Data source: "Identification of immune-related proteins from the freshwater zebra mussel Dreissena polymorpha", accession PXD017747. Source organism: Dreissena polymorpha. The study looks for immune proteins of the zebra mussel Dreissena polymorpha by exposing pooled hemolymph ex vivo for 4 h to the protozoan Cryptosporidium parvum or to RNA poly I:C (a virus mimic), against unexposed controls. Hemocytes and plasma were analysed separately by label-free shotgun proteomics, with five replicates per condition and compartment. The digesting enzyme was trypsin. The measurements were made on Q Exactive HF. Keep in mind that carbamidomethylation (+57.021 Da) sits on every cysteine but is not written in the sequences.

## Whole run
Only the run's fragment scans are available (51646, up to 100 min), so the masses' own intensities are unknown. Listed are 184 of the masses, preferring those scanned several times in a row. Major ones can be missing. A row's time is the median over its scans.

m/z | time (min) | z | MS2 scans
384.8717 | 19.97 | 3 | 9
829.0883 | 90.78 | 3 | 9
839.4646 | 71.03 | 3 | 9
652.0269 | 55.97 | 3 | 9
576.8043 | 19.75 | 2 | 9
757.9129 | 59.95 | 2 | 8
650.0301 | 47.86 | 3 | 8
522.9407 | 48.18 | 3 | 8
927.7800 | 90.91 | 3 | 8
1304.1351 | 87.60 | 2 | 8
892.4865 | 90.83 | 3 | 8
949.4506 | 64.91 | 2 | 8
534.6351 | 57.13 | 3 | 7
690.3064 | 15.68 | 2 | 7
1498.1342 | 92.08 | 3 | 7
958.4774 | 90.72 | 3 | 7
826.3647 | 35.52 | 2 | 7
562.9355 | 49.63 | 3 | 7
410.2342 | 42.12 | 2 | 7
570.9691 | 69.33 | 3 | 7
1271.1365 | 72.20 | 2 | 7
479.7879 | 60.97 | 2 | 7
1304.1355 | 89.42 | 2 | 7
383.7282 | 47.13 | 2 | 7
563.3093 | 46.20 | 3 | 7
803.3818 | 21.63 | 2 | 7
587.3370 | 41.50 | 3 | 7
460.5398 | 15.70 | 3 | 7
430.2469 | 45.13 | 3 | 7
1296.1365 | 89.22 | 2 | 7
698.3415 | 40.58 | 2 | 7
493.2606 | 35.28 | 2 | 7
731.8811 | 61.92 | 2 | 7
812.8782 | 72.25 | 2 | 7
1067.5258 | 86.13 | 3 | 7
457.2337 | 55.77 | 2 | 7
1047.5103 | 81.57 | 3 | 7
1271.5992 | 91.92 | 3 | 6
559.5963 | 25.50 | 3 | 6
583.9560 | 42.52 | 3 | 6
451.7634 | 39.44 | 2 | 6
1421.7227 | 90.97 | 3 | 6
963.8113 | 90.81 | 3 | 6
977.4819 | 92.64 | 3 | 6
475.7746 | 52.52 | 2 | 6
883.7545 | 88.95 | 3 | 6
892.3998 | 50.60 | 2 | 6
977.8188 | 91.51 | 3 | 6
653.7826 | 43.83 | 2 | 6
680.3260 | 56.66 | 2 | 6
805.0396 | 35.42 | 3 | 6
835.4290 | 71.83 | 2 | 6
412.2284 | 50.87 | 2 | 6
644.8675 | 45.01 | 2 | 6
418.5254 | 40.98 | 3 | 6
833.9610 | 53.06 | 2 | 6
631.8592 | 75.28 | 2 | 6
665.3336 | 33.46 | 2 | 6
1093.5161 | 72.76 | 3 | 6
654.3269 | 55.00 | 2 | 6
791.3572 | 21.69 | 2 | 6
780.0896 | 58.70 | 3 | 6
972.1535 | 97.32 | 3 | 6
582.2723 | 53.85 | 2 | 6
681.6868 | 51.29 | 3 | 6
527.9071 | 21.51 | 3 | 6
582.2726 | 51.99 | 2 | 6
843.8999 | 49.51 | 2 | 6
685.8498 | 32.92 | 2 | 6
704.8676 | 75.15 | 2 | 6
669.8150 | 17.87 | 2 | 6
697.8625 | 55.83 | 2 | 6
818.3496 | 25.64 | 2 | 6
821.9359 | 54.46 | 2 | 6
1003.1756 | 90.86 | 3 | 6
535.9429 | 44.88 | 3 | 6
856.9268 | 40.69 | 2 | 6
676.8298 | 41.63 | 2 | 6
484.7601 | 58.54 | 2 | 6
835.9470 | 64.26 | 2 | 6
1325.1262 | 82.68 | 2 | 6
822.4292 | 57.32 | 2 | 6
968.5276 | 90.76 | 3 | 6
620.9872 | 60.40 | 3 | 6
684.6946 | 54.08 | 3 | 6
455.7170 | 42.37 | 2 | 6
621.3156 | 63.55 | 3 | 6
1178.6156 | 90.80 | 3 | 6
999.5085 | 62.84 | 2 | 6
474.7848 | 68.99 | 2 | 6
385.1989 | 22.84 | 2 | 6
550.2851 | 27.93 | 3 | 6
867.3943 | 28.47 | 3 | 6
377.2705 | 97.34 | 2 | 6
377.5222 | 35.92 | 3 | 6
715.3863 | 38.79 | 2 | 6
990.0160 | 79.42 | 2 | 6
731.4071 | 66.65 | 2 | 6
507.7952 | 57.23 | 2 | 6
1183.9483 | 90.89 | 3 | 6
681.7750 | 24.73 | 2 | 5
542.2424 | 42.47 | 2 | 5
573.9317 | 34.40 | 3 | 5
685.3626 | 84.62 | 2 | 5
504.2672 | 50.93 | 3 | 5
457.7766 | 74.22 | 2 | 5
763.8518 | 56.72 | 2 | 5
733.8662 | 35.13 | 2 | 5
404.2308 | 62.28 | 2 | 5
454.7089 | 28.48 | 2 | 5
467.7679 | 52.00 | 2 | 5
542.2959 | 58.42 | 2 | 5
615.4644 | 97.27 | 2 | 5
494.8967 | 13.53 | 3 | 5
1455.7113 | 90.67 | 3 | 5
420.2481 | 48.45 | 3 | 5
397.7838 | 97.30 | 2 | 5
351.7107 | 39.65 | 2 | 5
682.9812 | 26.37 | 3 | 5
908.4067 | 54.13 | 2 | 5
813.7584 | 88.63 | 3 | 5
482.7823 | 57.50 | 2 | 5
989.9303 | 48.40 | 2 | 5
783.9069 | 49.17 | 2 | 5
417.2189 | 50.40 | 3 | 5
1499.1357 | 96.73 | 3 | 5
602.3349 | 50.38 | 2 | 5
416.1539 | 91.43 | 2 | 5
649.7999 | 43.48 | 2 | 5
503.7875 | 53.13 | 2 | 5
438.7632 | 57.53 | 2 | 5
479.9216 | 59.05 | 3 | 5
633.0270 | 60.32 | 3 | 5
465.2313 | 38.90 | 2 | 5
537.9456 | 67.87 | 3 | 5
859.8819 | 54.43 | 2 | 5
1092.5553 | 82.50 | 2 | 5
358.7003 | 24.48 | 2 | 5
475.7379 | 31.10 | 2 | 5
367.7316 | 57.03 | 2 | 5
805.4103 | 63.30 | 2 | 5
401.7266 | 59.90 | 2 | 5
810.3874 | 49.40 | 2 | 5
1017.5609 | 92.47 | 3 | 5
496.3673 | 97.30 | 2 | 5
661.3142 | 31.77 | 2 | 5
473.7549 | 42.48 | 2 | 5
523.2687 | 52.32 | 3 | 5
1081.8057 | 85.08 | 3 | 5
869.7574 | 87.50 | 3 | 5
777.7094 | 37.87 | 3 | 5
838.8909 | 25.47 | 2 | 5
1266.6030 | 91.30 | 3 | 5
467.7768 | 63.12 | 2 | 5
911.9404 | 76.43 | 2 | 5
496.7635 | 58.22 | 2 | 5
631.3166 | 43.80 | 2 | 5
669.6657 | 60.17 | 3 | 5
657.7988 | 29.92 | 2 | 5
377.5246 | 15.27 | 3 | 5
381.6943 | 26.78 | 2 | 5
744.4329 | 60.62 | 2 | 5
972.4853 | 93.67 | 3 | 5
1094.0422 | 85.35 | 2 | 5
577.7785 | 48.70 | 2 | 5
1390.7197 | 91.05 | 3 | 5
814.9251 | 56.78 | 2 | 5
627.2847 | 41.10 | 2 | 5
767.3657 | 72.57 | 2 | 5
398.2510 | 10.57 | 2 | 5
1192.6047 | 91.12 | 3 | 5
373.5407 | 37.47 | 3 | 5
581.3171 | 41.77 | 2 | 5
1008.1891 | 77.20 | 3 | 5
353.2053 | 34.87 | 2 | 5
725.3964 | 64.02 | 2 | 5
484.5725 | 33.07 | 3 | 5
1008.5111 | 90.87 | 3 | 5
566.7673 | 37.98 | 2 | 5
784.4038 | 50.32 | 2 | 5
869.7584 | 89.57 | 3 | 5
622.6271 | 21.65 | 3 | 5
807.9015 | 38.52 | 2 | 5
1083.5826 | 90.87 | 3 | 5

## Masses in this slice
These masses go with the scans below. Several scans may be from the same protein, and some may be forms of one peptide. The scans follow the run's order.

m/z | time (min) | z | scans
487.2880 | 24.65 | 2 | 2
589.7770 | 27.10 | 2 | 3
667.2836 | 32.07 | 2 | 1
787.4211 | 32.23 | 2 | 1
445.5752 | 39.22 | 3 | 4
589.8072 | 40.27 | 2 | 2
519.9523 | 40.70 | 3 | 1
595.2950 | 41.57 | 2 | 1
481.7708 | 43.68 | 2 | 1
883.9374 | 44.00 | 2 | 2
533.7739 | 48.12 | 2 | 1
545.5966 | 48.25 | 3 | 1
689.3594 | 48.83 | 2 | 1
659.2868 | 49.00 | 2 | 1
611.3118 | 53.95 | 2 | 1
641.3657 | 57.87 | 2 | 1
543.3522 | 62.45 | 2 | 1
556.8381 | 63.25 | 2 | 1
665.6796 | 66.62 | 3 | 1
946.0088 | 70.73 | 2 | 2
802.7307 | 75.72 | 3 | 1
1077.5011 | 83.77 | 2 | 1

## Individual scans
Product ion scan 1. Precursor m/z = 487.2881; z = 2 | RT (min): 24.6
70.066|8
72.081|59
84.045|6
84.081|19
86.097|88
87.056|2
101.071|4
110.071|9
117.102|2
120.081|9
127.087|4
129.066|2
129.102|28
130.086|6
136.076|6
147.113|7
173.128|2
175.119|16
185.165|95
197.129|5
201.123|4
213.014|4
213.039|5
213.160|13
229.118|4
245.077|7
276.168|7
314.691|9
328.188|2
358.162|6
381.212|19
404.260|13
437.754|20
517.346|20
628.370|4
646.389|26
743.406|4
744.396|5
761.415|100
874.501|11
Fragment assignments:
  147.113 y(1)
  517.346 y(4)
  761.415 y(6)
  381.212 y(6)++
  874.501 y(7)
  437.754 y(7)++
  213.160 b(2)
  129.102 y(1)-H2O
  130.086 y(1)-NH3
  201.123 y(2)-NH3
  743.406 y(6)-H2O
  185.165 a(2)
  245.077 int(ED)
  358.162 int(IED)
  72.081 imm V
  84.045 imm E-H2O
  84.081 imm K-NH3
  86.097 imm L/I
Candidate sequences:
1. VIEDK[+43.0058]KAK - about even
2. VIEDKK[+43.0058]AK - less likely
3. VIDEK[+43.0058]KAK - less likely
Source protein: Serine/threonine-protein kinase DCLK2 (DPMN_103016, A0A9D4HDN8), if the peptide is right

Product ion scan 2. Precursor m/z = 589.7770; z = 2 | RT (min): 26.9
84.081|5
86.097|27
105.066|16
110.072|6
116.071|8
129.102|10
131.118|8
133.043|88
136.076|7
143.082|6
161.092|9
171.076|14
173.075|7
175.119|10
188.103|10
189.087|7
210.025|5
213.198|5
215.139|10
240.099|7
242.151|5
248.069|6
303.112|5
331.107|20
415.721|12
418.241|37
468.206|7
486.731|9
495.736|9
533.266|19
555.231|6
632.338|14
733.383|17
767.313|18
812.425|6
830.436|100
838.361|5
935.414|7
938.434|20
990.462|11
Fragment assignments:
  175.119 y(1)
  418.241 y(4)
  533.266 y(5)
  632.338 y(6)
  733.383 y(7)
  830.436 y(8)
  415.721 y(8)++
  990.462 y(9)
  495.736 y(9)++
  189.087 b(2)
  812.425 y(8)-H2O
  486.731 y(9)-H2O++
  171.076 b(2)-H2O
  331.107 b(3)-H2O
  161.092 a(2)
  133.043 imm C(cam)
Candidate sequences:
1. STCPTVDGVSR - almost certain
Source protein: Uncharacterized protein (DPMN_066041, A0A9D4BUP2)

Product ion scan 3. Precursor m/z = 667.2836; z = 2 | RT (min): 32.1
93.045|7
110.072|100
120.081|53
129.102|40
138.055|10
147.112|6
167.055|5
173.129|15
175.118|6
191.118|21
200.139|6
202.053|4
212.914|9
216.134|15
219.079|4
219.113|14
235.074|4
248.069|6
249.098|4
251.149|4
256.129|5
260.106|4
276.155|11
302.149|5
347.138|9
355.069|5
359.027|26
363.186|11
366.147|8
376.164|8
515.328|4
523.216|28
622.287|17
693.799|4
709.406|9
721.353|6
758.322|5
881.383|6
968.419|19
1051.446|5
Fragment assignments:
  276.155 y(2)
  363.186 y(3)
  523.216 y(4)
  622.287 y(5)
  721.353 y(6)
  881.383 y(7)
  968.419 y(8)
  219.113 b(2)
  366.147 b(3)
  1051.446 y(9)-CH4SO
  302.149 b(3)-CH4SO
  191.118 a(2)
  347.138 int(SCV)
  376.164 int(CSK)
  120.081 imm F
Candidate sequences:
1. FAM[+15.9949]SCVVCSKE - almost certain
Source protein: Uncharacterized protein (DPMN_066041, A0A9D4BUP2)

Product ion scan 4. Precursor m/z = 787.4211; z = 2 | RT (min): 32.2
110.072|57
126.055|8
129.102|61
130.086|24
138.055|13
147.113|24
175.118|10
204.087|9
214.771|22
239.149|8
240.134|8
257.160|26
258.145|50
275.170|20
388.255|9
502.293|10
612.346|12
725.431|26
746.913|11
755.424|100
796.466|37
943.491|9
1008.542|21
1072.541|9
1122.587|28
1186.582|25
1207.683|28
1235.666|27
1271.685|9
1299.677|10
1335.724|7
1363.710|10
Fragment assignments:
  147.113 y(1)
  275.170 y(2)
  388.255 y(3)
  502.293 y(4)
  612.346 b(5)
  725.431 b(6)
  796.466 b(7)
  943.491 b(8)
  1072.541 b(9)
  1186.582 b(10)
  1299.677 b(11)
  129.102 y(1)-H2O
  130.086 y(1)-NH3
  257.160 y(2)-H2O
  258.145 y(2)-NH3
  1008.542 b(9)-CH4SO
  1122.587 b(10)-CH4SO
  1235.666 b(11)-CH4SO
  755.424 parent-CH4SO++
Candidate sequences:
1. VIRNELAM[+15.9949]ENLQK - almost certain
Source protein: Uncharacterized protein (DPMN_138165, A0A9D4G6M0)

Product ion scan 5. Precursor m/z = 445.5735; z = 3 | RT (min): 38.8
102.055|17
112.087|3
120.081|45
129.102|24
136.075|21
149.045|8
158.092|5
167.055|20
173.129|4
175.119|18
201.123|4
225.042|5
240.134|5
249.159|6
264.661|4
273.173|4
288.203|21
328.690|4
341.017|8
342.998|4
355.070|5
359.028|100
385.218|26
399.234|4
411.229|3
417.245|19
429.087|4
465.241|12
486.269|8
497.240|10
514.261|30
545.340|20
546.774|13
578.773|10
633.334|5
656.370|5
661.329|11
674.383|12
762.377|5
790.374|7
Fragment assignments:
  175.119 y(1)
  288.203 y(2)
  417.245 y(3)
  545.340 y(4)
  273.173 y(4)++
  674.383 y(5)
  411.229 y(6)++
  385.218 b(3)
  514.261 b(4)
  661.329 b(5)
  790.374 b(6)
  158.092 y(1)-NH3
  399.234 y(3)-H2O
  264.661 y(4)-NH3++
  656.370 y(5)-H2O
  328.690 y(5)-H2O++
  497.240 b(4)-NH3
  486.269 a(4)
  633.334 a(5)
  762.377 a(6)
  102.055 imm E
  112.087 imm R-NH3
  120.081 imm F
Candidate sequences:
1. RLDEFEKELR - almost certain
Source protein: Uncharacterized protein (DPMN_066041, A0A9D4BUP2)

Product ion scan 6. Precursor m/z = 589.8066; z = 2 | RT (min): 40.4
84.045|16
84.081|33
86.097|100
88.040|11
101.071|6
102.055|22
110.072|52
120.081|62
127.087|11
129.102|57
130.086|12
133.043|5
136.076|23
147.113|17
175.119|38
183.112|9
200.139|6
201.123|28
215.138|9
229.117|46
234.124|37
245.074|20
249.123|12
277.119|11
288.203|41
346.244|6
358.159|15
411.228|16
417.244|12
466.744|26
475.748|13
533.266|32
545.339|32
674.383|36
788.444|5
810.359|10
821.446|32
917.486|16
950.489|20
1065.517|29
Against scan 5, the neutral mass is about 156.10 Da lighter. The peaks in common include scan 5's y(1), y(2), y(3), y(4), y(5) and y(6)++. Moved by the same mass: that scan's b(3) to 229.117 (b(2) here), b(4) to 358.159 (b(3) here).
Fragment assignments:
  175.119 y(1)
  288.203 y(2)
  417.244 y(3)
  545.339 y(4)
  674.383 y(5)
  821.446 y(6)
  411.228 y(6)++
  950.489 y(7)
  475.748 y(7)++
  1065.517 y(8)
  533.266 y(8)++
  229.117 b(2)
  358.159 b(3)
  466.744 y(7)-H2O++
  201.123 a(2)
  245.074 int(DE)
  249.123 int(EF-CO)
  277.119 int(EF)
  84.045 imm E-H2O
  84.081 imm K-NH3
  86.097 imm L/I
  88.040 imm D
  102.055 imm E
  120.081 imm F
Candidate sequences:
1. LDEFEKELR - almost certain
Source protein: Uncharacterized protein (DPMN_066041, A0A9D4BUP2)

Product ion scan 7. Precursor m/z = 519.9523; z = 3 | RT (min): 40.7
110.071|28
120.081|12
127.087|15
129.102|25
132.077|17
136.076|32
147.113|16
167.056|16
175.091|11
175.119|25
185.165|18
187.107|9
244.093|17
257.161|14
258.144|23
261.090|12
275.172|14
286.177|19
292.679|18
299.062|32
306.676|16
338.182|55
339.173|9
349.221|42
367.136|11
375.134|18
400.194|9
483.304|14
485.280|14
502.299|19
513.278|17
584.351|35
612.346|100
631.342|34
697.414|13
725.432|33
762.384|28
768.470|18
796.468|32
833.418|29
Against scan 4, the neutral mass is about 15.99 Da lighter. Shared peaks include that scan's b(5), b(6), b(7), y(1), y(2) and y(4).
Fragment assignments:
  147.113 y(1)
  275.172 y(2)
  502.299 y(4)
  631.342 y(5)
  762.384 y(6)
  833.418 y(7)
  483.304 b(4)
  612.346 b(5)
  306.676 b(5)++
  725.432 b(6)
  796.468 b(7)
  129.102 y(1)-H2O
  257.161 y(2)-H2O
  258.144 y(2)-NH3
  185.165 a(2)
  584.351 a(5)
  768.470 a(7)
  244.093 int(NE)
  261.090 int(ME)
  375.134 int(MEN)
  400.194 int(RNE)
  513.278 int(IRNE)
Candidate sequences:
1. VIRNELAMENLQK - almost certain
Source protein: Uncharacterized protein (DPMN_138165, A0A9D4G6M0)

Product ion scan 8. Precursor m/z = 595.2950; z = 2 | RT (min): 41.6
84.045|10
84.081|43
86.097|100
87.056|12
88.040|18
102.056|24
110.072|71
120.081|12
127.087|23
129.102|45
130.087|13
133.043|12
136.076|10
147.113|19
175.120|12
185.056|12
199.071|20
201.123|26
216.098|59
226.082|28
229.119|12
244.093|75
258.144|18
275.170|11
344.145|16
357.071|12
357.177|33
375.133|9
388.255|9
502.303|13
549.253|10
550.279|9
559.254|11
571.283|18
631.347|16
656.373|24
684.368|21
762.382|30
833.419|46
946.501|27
Relative to scan 7, this peptide measures about 368.26 Da lighter. Recurring here: that scan's y(1), y(2), y(4), y(5), y(6) and y(7). Moved by the same mass: scan 7's b(5) to 244.093 (b(2) here), b(6) to 357.177 (b(3) here).
Fragment assignments:
  147.113 y(1)
  275.170 y(2)
  388.255 y(3)
  502.303 y(4)
  631.347 y(5)
  762.382 y(6)
  833.419 y(7)
  946.501 y(8)
  244.093 b(2)
  357.177 b(3)
  559.254 b(5)
  129.102 y(1)-H2O
  130.087 y(1)-NH3
  258.144 y(2)-NH3
  226.082 b(2)-H2O
  87.056 a(1)
  216.098 a(2)
  375.133 int(MEN)
  84.045 imm E-H2O
  84.081 imm K-NH3
  86.097 imm L/I
  102.056 imm E
Candidate sequences:
1. NELAMENLQK - highly likely
Source protein: Uncharacterized protein (DPMN_138165, A0A9D4G6M0)

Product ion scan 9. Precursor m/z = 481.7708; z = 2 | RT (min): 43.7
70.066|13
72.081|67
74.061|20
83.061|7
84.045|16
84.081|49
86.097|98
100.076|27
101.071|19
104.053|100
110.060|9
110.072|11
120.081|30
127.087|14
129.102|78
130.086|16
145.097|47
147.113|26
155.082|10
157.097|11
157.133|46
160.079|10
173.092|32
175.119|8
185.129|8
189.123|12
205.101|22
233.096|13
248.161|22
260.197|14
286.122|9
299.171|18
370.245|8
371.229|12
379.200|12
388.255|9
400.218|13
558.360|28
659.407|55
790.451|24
Fragment assignments:
  147.113 y(1)
  260.197 y(2)
  388.255 y(3)
  558.360 y(5)
  659.407 y(6)
  790.451 y(7)
  173.092 b(2)
  129.102 y(1)-H2O
  130.086 y(1)-NH3
  370.245 y(3)-H2O
  371.229 y(3)-NH3
  155.082 b(2)-H2O
  286.122 b(3)-H2O
  145.097 a(2)
  205.101 int(TM-CO)
  233.096 int(TM)
  299.171 int(GLQ)
  400.218 int(TGLQ)
  74.061 imm T
  84.045 imm Q-NH3
  84.081 imm K-NH3
  86.097 imm L/I
  101.071 imm Q
  104.053 imm M
Candidate sequences:
1. ATMTGLQLK - almost certain
Source protein: Uncharacterized protein (DPMN_138165, A0A9D4G6M0)

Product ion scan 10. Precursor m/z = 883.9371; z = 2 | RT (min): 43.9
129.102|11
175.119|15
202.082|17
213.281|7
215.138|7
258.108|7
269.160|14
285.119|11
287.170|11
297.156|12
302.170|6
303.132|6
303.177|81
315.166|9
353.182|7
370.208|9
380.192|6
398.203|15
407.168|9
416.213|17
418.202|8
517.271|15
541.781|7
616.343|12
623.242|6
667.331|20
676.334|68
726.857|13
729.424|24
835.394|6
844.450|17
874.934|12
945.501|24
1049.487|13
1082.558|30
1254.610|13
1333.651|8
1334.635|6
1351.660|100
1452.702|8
Fragment assignments: none made
Candidate sequences: no reliable match

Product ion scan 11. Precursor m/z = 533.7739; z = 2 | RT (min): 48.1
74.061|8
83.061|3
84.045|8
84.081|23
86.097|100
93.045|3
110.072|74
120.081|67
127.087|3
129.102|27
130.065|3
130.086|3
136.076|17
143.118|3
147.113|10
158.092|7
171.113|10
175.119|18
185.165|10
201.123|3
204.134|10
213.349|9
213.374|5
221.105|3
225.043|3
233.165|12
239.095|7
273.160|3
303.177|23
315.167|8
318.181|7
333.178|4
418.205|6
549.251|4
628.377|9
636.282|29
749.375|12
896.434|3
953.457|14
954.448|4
Fragment assignments:
  147.113 y(1)
  204.134 y(2)
  333.178 y(3)
  549.251 y(5)
  636.282 y(6)
  749.375 y(7)
  896.434 y(8)
  953.457 y(9)
  171.113 b(2)
  318.181 b(3)
  129.102 y(1)-H2O
  130.086 y(1)-NH3
  315.167 y(3)-H2O
  143.118 a(2)
  201.123 int(IS)
  74.061 imm T
  84.045 imm E-H2O
  84.081 imm K-NH3
  86.097 imm L/I
  120.081 imm F
Candidate sequences:
1. IGFISTDEGK - almost certain
Source protein: NADP-dependent oxidoreductase domain-containing protein (DPMN_009317, A0A9D4MZU3)

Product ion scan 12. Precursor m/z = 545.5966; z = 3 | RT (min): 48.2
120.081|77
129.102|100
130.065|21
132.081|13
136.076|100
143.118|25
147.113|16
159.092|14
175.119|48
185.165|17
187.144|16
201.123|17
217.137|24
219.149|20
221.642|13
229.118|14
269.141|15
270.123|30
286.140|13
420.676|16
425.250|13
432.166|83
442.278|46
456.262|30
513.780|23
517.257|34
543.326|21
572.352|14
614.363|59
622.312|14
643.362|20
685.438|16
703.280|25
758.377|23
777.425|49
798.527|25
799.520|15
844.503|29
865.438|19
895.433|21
Fragment assignments:
  175.119 y(1)
  442.278 y(4)
  221.642 y(4)++
  543.326 y(5)
  614.363 y(6)
  777.425 y(7)
  425.250 y(4)-NH3
  703.280 b(5)-H2O
  420.676 b(6)-H2O++
  136.076 imm Y
  159.092 imm W
Candidate sequences:
1. QWYENHYATPLGR - highly likely
Source protein: 40S ribosomal protein S8 (DPMN_156012, A0A9D4FUT1)

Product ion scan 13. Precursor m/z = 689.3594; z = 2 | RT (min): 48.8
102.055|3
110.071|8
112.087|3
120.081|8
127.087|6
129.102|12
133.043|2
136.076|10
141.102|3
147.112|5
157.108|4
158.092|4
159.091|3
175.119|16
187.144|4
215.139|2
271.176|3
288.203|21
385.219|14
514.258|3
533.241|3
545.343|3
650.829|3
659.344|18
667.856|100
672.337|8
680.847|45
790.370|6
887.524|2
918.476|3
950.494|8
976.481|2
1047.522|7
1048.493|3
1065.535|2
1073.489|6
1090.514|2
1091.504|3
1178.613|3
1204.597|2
Compared with scan 5, the neutral mass is about 43.01 Da heavier. Shared peaks include that scan's b(3), b(4), b(6), y(1) and y(2).
Fragment assignments:
  175.119 y(1)
  288.203 y(2)
  385.219 b(3)
  514.258 b(4)
  790.370 b(6)
  1090.514 b(8)
  157.108 y(1)-H2O
  158.092 y(1)-NH3
  271.176 y(2)-NH3
  976.481 y(7)-NH3
  1091.504 y(8)-NH3
  1073.489 b(8)-NH3
  680.847 parent-NH3++
  102.055 imm E
  112.087 imm R-NH3
  120.081 imm F
Candidate sequences:
1. RLDEFEK[+43.0058]ELR - highly likely
Source protein: Uncharacterized protein (DPMN_066041, A0A9D4BUP2)

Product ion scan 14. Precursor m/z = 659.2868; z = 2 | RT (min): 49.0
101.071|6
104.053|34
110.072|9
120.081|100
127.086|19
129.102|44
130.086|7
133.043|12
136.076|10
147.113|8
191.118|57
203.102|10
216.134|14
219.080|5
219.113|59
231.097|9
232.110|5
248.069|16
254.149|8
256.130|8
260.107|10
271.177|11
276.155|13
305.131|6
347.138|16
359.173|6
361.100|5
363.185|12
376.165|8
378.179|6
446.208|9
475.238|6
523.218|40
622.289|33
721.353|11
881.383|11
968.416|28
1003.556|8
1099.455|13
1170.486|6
Against scan 3, the neutral mass is about 15.99 Da lighter. Recurring here: that scan's b(2), y(2), y(3), y(4), y(5), y(6), y(7) and y(8).
Fragment assignments:
  276.155 y(2)
  363.185 y(3)
  523.218 y(4)
  622.289 y(5)
  721.353 y(6)
  881.383 y(7)
  968.416 y(8)
  1099.455 y(9)
  1170.486 y(10)
  219.113 b(2)
  191.118 a(2)
  216.134 int(SK)
  219.080 int(MS)
  232.110 int(CV-CO)
  248.069 int(SC)
  260.107 int(CV)
  347.138 int(SCV)
  359.173 int(CVV)
  376.165 int(CSK)
  446.208 int(SCVV)
  104.053 imm M
  120.081 imm F
  133.043 imm C(cam)
Candidate sequences:
1. FAMSCVVCSKE - almost certain
Source protein: Uncharacterized protein (DPMN_066041, A0A9D4BUP2)

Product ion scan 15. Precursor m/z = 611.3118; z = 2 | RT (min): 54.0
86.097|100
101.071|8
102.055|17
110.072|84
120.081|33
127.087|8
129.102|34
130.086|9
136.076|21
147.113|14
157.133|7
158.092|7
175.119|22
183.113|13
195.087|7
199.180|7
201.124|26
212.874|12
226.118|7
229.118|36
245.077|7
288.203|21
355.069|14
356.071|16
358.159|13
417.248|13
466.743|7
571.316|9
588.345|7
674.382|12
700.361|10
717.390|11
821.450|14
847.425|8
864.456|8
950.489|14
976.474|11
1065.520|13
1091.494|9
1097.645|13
Compared with scan 6, the neutral mass is about 43.01 Da heavier. The peaks in common include that scan's b(2), b(3), y(1), y(2) and y(3). Shifted by that mass: scan 6's y(4) to 588.345, y(5) to 717.390, y(6) to 864.456.
Fragment assignments:
  175.119 y(1)
  288.203 y(2)
  417.248 y(3)
  588.345 y(4)
  717.390 y(5)
  864.456 y(6)
  229.118 b(2)
  358.159 b(3)
  158.092 y(1)-NH3
  571.316 y(4)-NH3
  700.361 y(5)-NH3
  847.425 y(6)-NH3
  976.474 y(7)-NH3
  1091.494 y(8)-NH3
  201.124 a(2)
  245.077 int(DE)
  86.097 imm L/I
  102.055 imm E
  120.081 imm F
Candidate sequences:
1. LDEFEK[+43.0058]ELR - highly likely
Source protein: Uncharacterized protein (DPMN_066041, A0A9D4BUP2)

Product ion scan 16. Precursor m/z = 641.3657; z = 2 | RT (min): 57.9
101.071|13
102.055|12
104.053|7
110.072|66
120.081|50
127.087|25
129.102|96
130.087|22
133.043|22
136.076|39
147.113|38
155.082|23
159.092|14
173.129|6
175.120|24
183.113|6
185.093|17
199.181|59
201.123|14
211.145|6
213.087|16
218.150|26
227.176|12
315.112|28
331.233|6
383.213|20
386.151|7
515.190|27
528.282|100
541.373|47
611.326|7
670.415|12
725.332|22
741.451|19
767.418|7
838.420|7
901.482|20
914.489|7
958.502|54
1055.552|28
Fragment assignments:
  147.113 y(1)
  218.150 y(2)
  331.233 y(3)
  541.373 y(5)
  670.415 y(6)
  741.451 y(7)
  901.482 y(8)
  958.502 y(9)
  1055.552 y(10)
  528.282 y(10)++
  227.176 b(2)
  838.420 b(8)
  129.102 y(1)-H2O
  130.087 y(1)-NH3
  201.123 y(2)-NH3
  199.181 a(2)
  127.087 int(PG-CO)
  155.082 int(PG)
  211.145 int(LP)
  315.112 int(PGC)
  386.151 int(PGCA)
  515.190 int(PGCAE)
  102.055 imm E
  133.043 imm C(cam)
Candidate sequences:
1. ILPGCAEPLLAK - almost certain
Source protein: RRM domain-containing protein (DPMN_063662, A0A9D4CAY4)

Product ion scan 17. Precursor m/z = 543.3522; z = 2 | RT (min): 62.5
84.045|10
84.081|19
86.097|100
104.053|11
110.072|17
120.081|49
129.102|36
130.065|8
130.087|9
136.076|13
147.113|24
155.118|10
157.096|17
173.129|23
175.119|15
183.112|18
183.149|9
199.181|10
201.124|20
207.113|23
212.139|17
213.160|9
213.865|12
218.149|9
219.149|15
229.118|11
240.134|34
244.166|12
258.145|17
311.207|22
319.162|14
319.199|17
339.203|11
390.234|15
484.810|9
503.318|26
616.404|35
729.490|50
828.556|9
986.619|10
Fragment assignments:
  147.113 y(1)
  218.149 y(2)
  319.199 y(3)
  390.234 y(4)
  503.318 y(5)
  616.404 y(6)
  729.490 y(7)
  828.556 y(8)
  986.619 y(10)
  157.096 b(2)
  258.145 b(3)
  130.087 y(1)-NH3
  201.124 y(2)-NH3
  484.810 y(10)-H2O++
  240.134 b(3)-H2O
  339.203 b(4)-H2O
  129.102 a(2)
  213.160 int(VL)
  84.081 imm K-NH3
  86.097 imm L/I
Candidate sequences:
1. VGTVLLLATAK - almost certain
Source protein: Uncharacterized protein (DPMN_178345, A0A9D4EBX0)

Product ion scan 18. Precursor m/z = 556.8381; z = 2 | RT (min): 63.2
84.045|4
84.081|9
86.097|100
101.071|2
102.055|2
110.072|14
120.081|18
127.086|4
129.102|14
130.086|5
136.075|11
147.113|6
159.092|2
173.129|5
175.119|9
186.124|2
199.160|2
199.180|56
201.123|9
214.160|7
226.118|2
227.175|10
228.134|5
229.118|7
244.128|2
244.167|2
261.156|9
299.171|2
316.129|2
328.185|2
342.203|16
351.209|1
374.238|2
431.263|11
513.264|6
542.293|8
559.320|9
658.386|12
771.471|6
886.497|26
Fragment assignments:
  147.113 y(1)
  261.156 y(2)
  374.238 y(3)
  431.263 y(4)
  559.320 y(5)
  658.386 y(6)
  771.471 y(7)
  886.497 y(8)
  227.175 b(2)
  342.203 b(3)
  129.102 y(1)-H2O
  130.086 y(1)-NH3
  244.128 y(2)-NH3
  542.293 y(5)-NH3
  199.180 a(2)
  201.123 int(ID-CO)
  228.134 int(VQ)
  229.118 int(ID)
  299.171 int(QGL)
  328.185 int(DIV)
  84.045 imm Q-NH3
  84.081 imm K-NH3
  86.097 imm L/I
  101.071 imm Q
Candidate sequences:
1. LIDIVQGLNK - almost certain
Source protein: Beta-hexosaminidase (DPMN_048373, A0A9D4DDB0)

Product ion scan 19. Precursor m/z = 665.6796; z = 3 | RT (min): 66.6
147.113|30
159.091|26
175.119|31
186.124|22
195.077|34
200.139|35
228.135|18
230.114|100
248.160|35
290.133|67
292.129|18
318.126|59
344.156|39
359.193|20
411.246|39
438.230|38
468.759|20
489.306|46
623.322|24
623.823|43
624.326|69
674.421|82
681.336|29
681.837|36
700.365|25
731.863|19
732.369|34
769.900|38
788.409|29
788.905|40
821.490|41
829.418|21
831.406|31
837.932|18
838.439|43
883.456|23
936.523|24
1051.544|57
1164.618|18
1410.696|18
Fragment assignments:
  147.113 y(1)
  248.160 y(2)
  489.306 y(4)
  674.421 y(6)
  821.490 y(7)
  411.246 y(7)++
  936.523 y(8)
  468.759 y(8)++
  1051.544 y(9)
  1164.618 y(10)
  1410.696 y(12)
  769.900 y(13)++
  883.456 y(15)++
  230.114 b(2)
  344.156 b(3)
  700.365 b(6)
  831.406 b(7)
  359.193 y(3)-NH3
  186.124 int(GK)
  200.139 int(NI-CO)
  228.135 int(NI)
Candidate sequences:
1. TQNIKDMLDDFGKLQTK - almost certain
Source protein: Uncharacterized protein (DPMN_066041, A0A9D4BUP2)

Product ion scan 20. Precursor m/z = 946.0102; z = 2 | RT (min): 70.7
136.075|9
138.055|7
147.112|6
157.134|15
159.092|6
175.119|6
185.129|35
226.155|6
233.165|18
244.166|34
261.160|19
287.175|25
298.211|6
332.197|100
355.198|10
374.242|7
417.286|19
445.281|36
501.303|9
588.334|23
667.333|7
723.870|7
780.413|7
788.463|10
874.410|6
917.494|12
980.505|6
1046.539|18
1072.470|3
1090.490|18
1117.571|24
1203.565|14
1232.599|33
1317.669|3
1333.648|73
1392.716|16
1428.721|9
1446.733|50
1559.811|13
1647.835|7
Fragment assignments: none made
Candidate sequences: not identified

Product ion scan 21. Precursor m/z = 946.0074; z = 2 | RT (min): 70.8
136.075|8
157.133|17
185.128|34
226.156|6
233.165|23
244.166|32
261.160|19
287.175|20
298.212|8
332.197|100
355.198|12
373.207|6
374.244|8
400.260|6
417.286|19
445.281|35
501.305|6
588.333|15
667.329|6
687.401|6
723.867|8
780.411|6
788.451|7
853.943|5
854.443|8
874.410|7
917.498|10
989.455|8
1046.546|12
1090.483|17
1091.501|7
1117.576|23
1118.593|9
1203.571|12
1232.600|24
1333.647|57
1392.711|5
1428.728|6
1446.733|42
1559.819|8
Fragment assignments: none made
Candidate sequences: unknown

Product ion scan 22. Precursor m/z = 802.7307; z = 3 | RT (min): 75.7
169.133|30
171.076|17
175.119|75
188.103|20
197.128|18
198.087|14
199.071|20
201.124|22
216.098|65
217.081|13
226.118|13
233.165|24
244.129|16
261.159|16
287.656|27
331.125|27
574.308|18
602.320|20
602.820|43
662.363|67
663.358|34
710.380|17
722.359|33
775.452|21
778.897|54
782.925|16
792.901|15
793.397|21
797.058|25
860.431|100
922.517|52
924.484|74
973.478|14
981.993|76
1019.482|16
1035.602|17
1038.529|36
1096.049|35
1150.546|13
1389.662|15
Fragment assignments:
  175.119 y(1)
  574.308 y(4)
  287.656 y(4)++
  722.359 y(11)++
  778.897 y(12)++
  860.431 y(13)++
  924.484 y(14)++
  981.993 y(15)++
  1038.529 y(16)++
  1096.049 y(17)++
  216.098 b(2)
  331.125 b(3)
  1019.482 y(8)-NH3
  1150.546 y(9)-NH3
  973.478 y(15)-NH3++
  198.087 b(2)-H2O
  199.071 b(2)-NH3
  188.103 a(2)
  797.058 parent-NH3+++
  217.081 int(TD)
  244.129 int(DK)
Candidate sequences:
1. NTDIDKYIYLMALYDRNER - almost certain
Source protein: Malic enzyme N-terminal domain-containing protein (DPMN_050876, A0A9D4CID9)

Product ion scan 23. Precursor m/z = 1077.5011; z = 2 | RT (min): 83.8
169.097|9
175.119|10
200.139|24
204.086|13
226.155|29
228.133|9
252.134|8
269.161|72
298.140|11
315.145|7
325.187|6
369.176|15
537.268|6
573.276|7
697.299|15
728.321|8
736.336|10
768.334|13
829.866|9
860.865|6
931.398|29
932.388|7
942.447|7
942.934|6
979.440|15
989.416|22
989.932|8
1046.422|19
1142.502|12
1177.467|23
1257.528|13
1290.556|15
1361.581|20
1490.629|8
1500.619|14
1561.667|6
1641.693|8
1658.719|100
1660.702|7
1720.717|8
Fragment assignments: none made
Candidate sequences: unknown

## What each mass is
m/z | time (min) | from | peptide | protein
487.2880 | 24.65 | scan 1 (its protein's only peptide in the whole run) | VIEDK[+43.0058]KAK (only a guess) | Serine/threonine-protein kinase DCLK2 (A0A9D4HDN8), if the peptide is right (rests on one peptide)
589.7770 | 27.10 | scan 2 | STCPTVDGVSR | Uncharacterized protein (A0A9D4BUP2)
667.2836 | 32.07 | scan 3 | FAM[+15.9949]SCVVCSKE | Uncharacterized protein (A0A9D4BUP2)
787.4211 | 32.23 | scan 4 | VIRNELAM[+15.9949]ENLQK | Uncharacterized protein (A0A9D4G6M0)
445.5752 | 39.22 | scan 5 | RLDEFEKELR | Uncharacterized protein (A0A9D4BUP2)
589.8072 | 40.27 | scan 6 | LDEFEKELR | Uncharacterized protein (A0A9D4BUP2)
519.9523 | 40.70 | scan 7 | VIRNELAMENLQK | Uncharacterized protein (A0A9D4G6M0)
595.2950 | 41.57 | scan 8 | NELAMENLQK | Uncharacterized protein (A0A9D4G6M0)
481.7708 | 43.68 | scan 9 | ATMTGLQLK | Uncharacterized protein (A0A9D4G6M0)
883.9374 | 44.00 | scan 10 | not assigned | -
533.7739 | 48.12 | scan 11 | IGFISTDEGK | NADP-dependent oxidoreductase domain-containing protein (A0A9D4MZU3)
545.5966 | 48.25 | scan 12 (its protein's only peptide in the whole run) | QWYENHYATPLGR | 40S ribosomal protein S8 (A0A9D4FUT1) (rests on one peptide)
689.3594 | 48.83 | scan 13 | RLDEFEK[+43.0058]ELR | Uncharacterized protein (A0A9D4BUP2)
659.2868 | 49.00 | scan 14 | FAMSCVVCSKE | Uncharacterized protein (A0A9D4BUP2)
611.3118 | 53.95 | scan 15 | LDEFEK[+43.0058]ELR | Uncharacterized protein (A0A9D4BUP2)
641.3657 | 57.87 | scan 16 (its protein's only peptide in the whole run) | ILPGCAEPLLAK | RRM domain-containing protein (A0A9D4CAY4) (rests on one peptide)
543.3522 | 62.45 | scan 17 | VGTVLLLATAK | Uncharacterized protein (A0A9D4EBX0)
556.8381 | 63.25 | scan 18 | LIDIVQGLNK | Beta-hexosaminidase (A0A9D4DDB0)
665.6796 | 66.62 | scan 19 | TQNIKDMLDDFGKLQTK | Uncharacterized protein (A0A9D4BUP2)
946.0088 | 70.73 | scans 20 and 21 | not assigned | -
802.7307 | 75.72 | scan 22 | NTDIDKYIYLMALYDRNER | Malic enzyme N-terminal domain-containing protein (A0A9D4CID9)
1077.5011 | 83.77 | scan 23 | not assigned | -

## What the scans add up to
- Scans 2, 3, 5, 6, 13, 14, 15 and 19: 5 peptides of Uncharacterized protein (DPMN_066041, A0A9D4BUP2). These scans cover residues 13-22, 25-41, 62-72 and 223-233 of its 233 residues.
- Scans 4, 7, 8 and 9: 3 peptides of Uncharacterized protein (DPMN_138165, A0A9D4G6M0). These scans cover residues 39-51 and 79-87 of its 97 residues.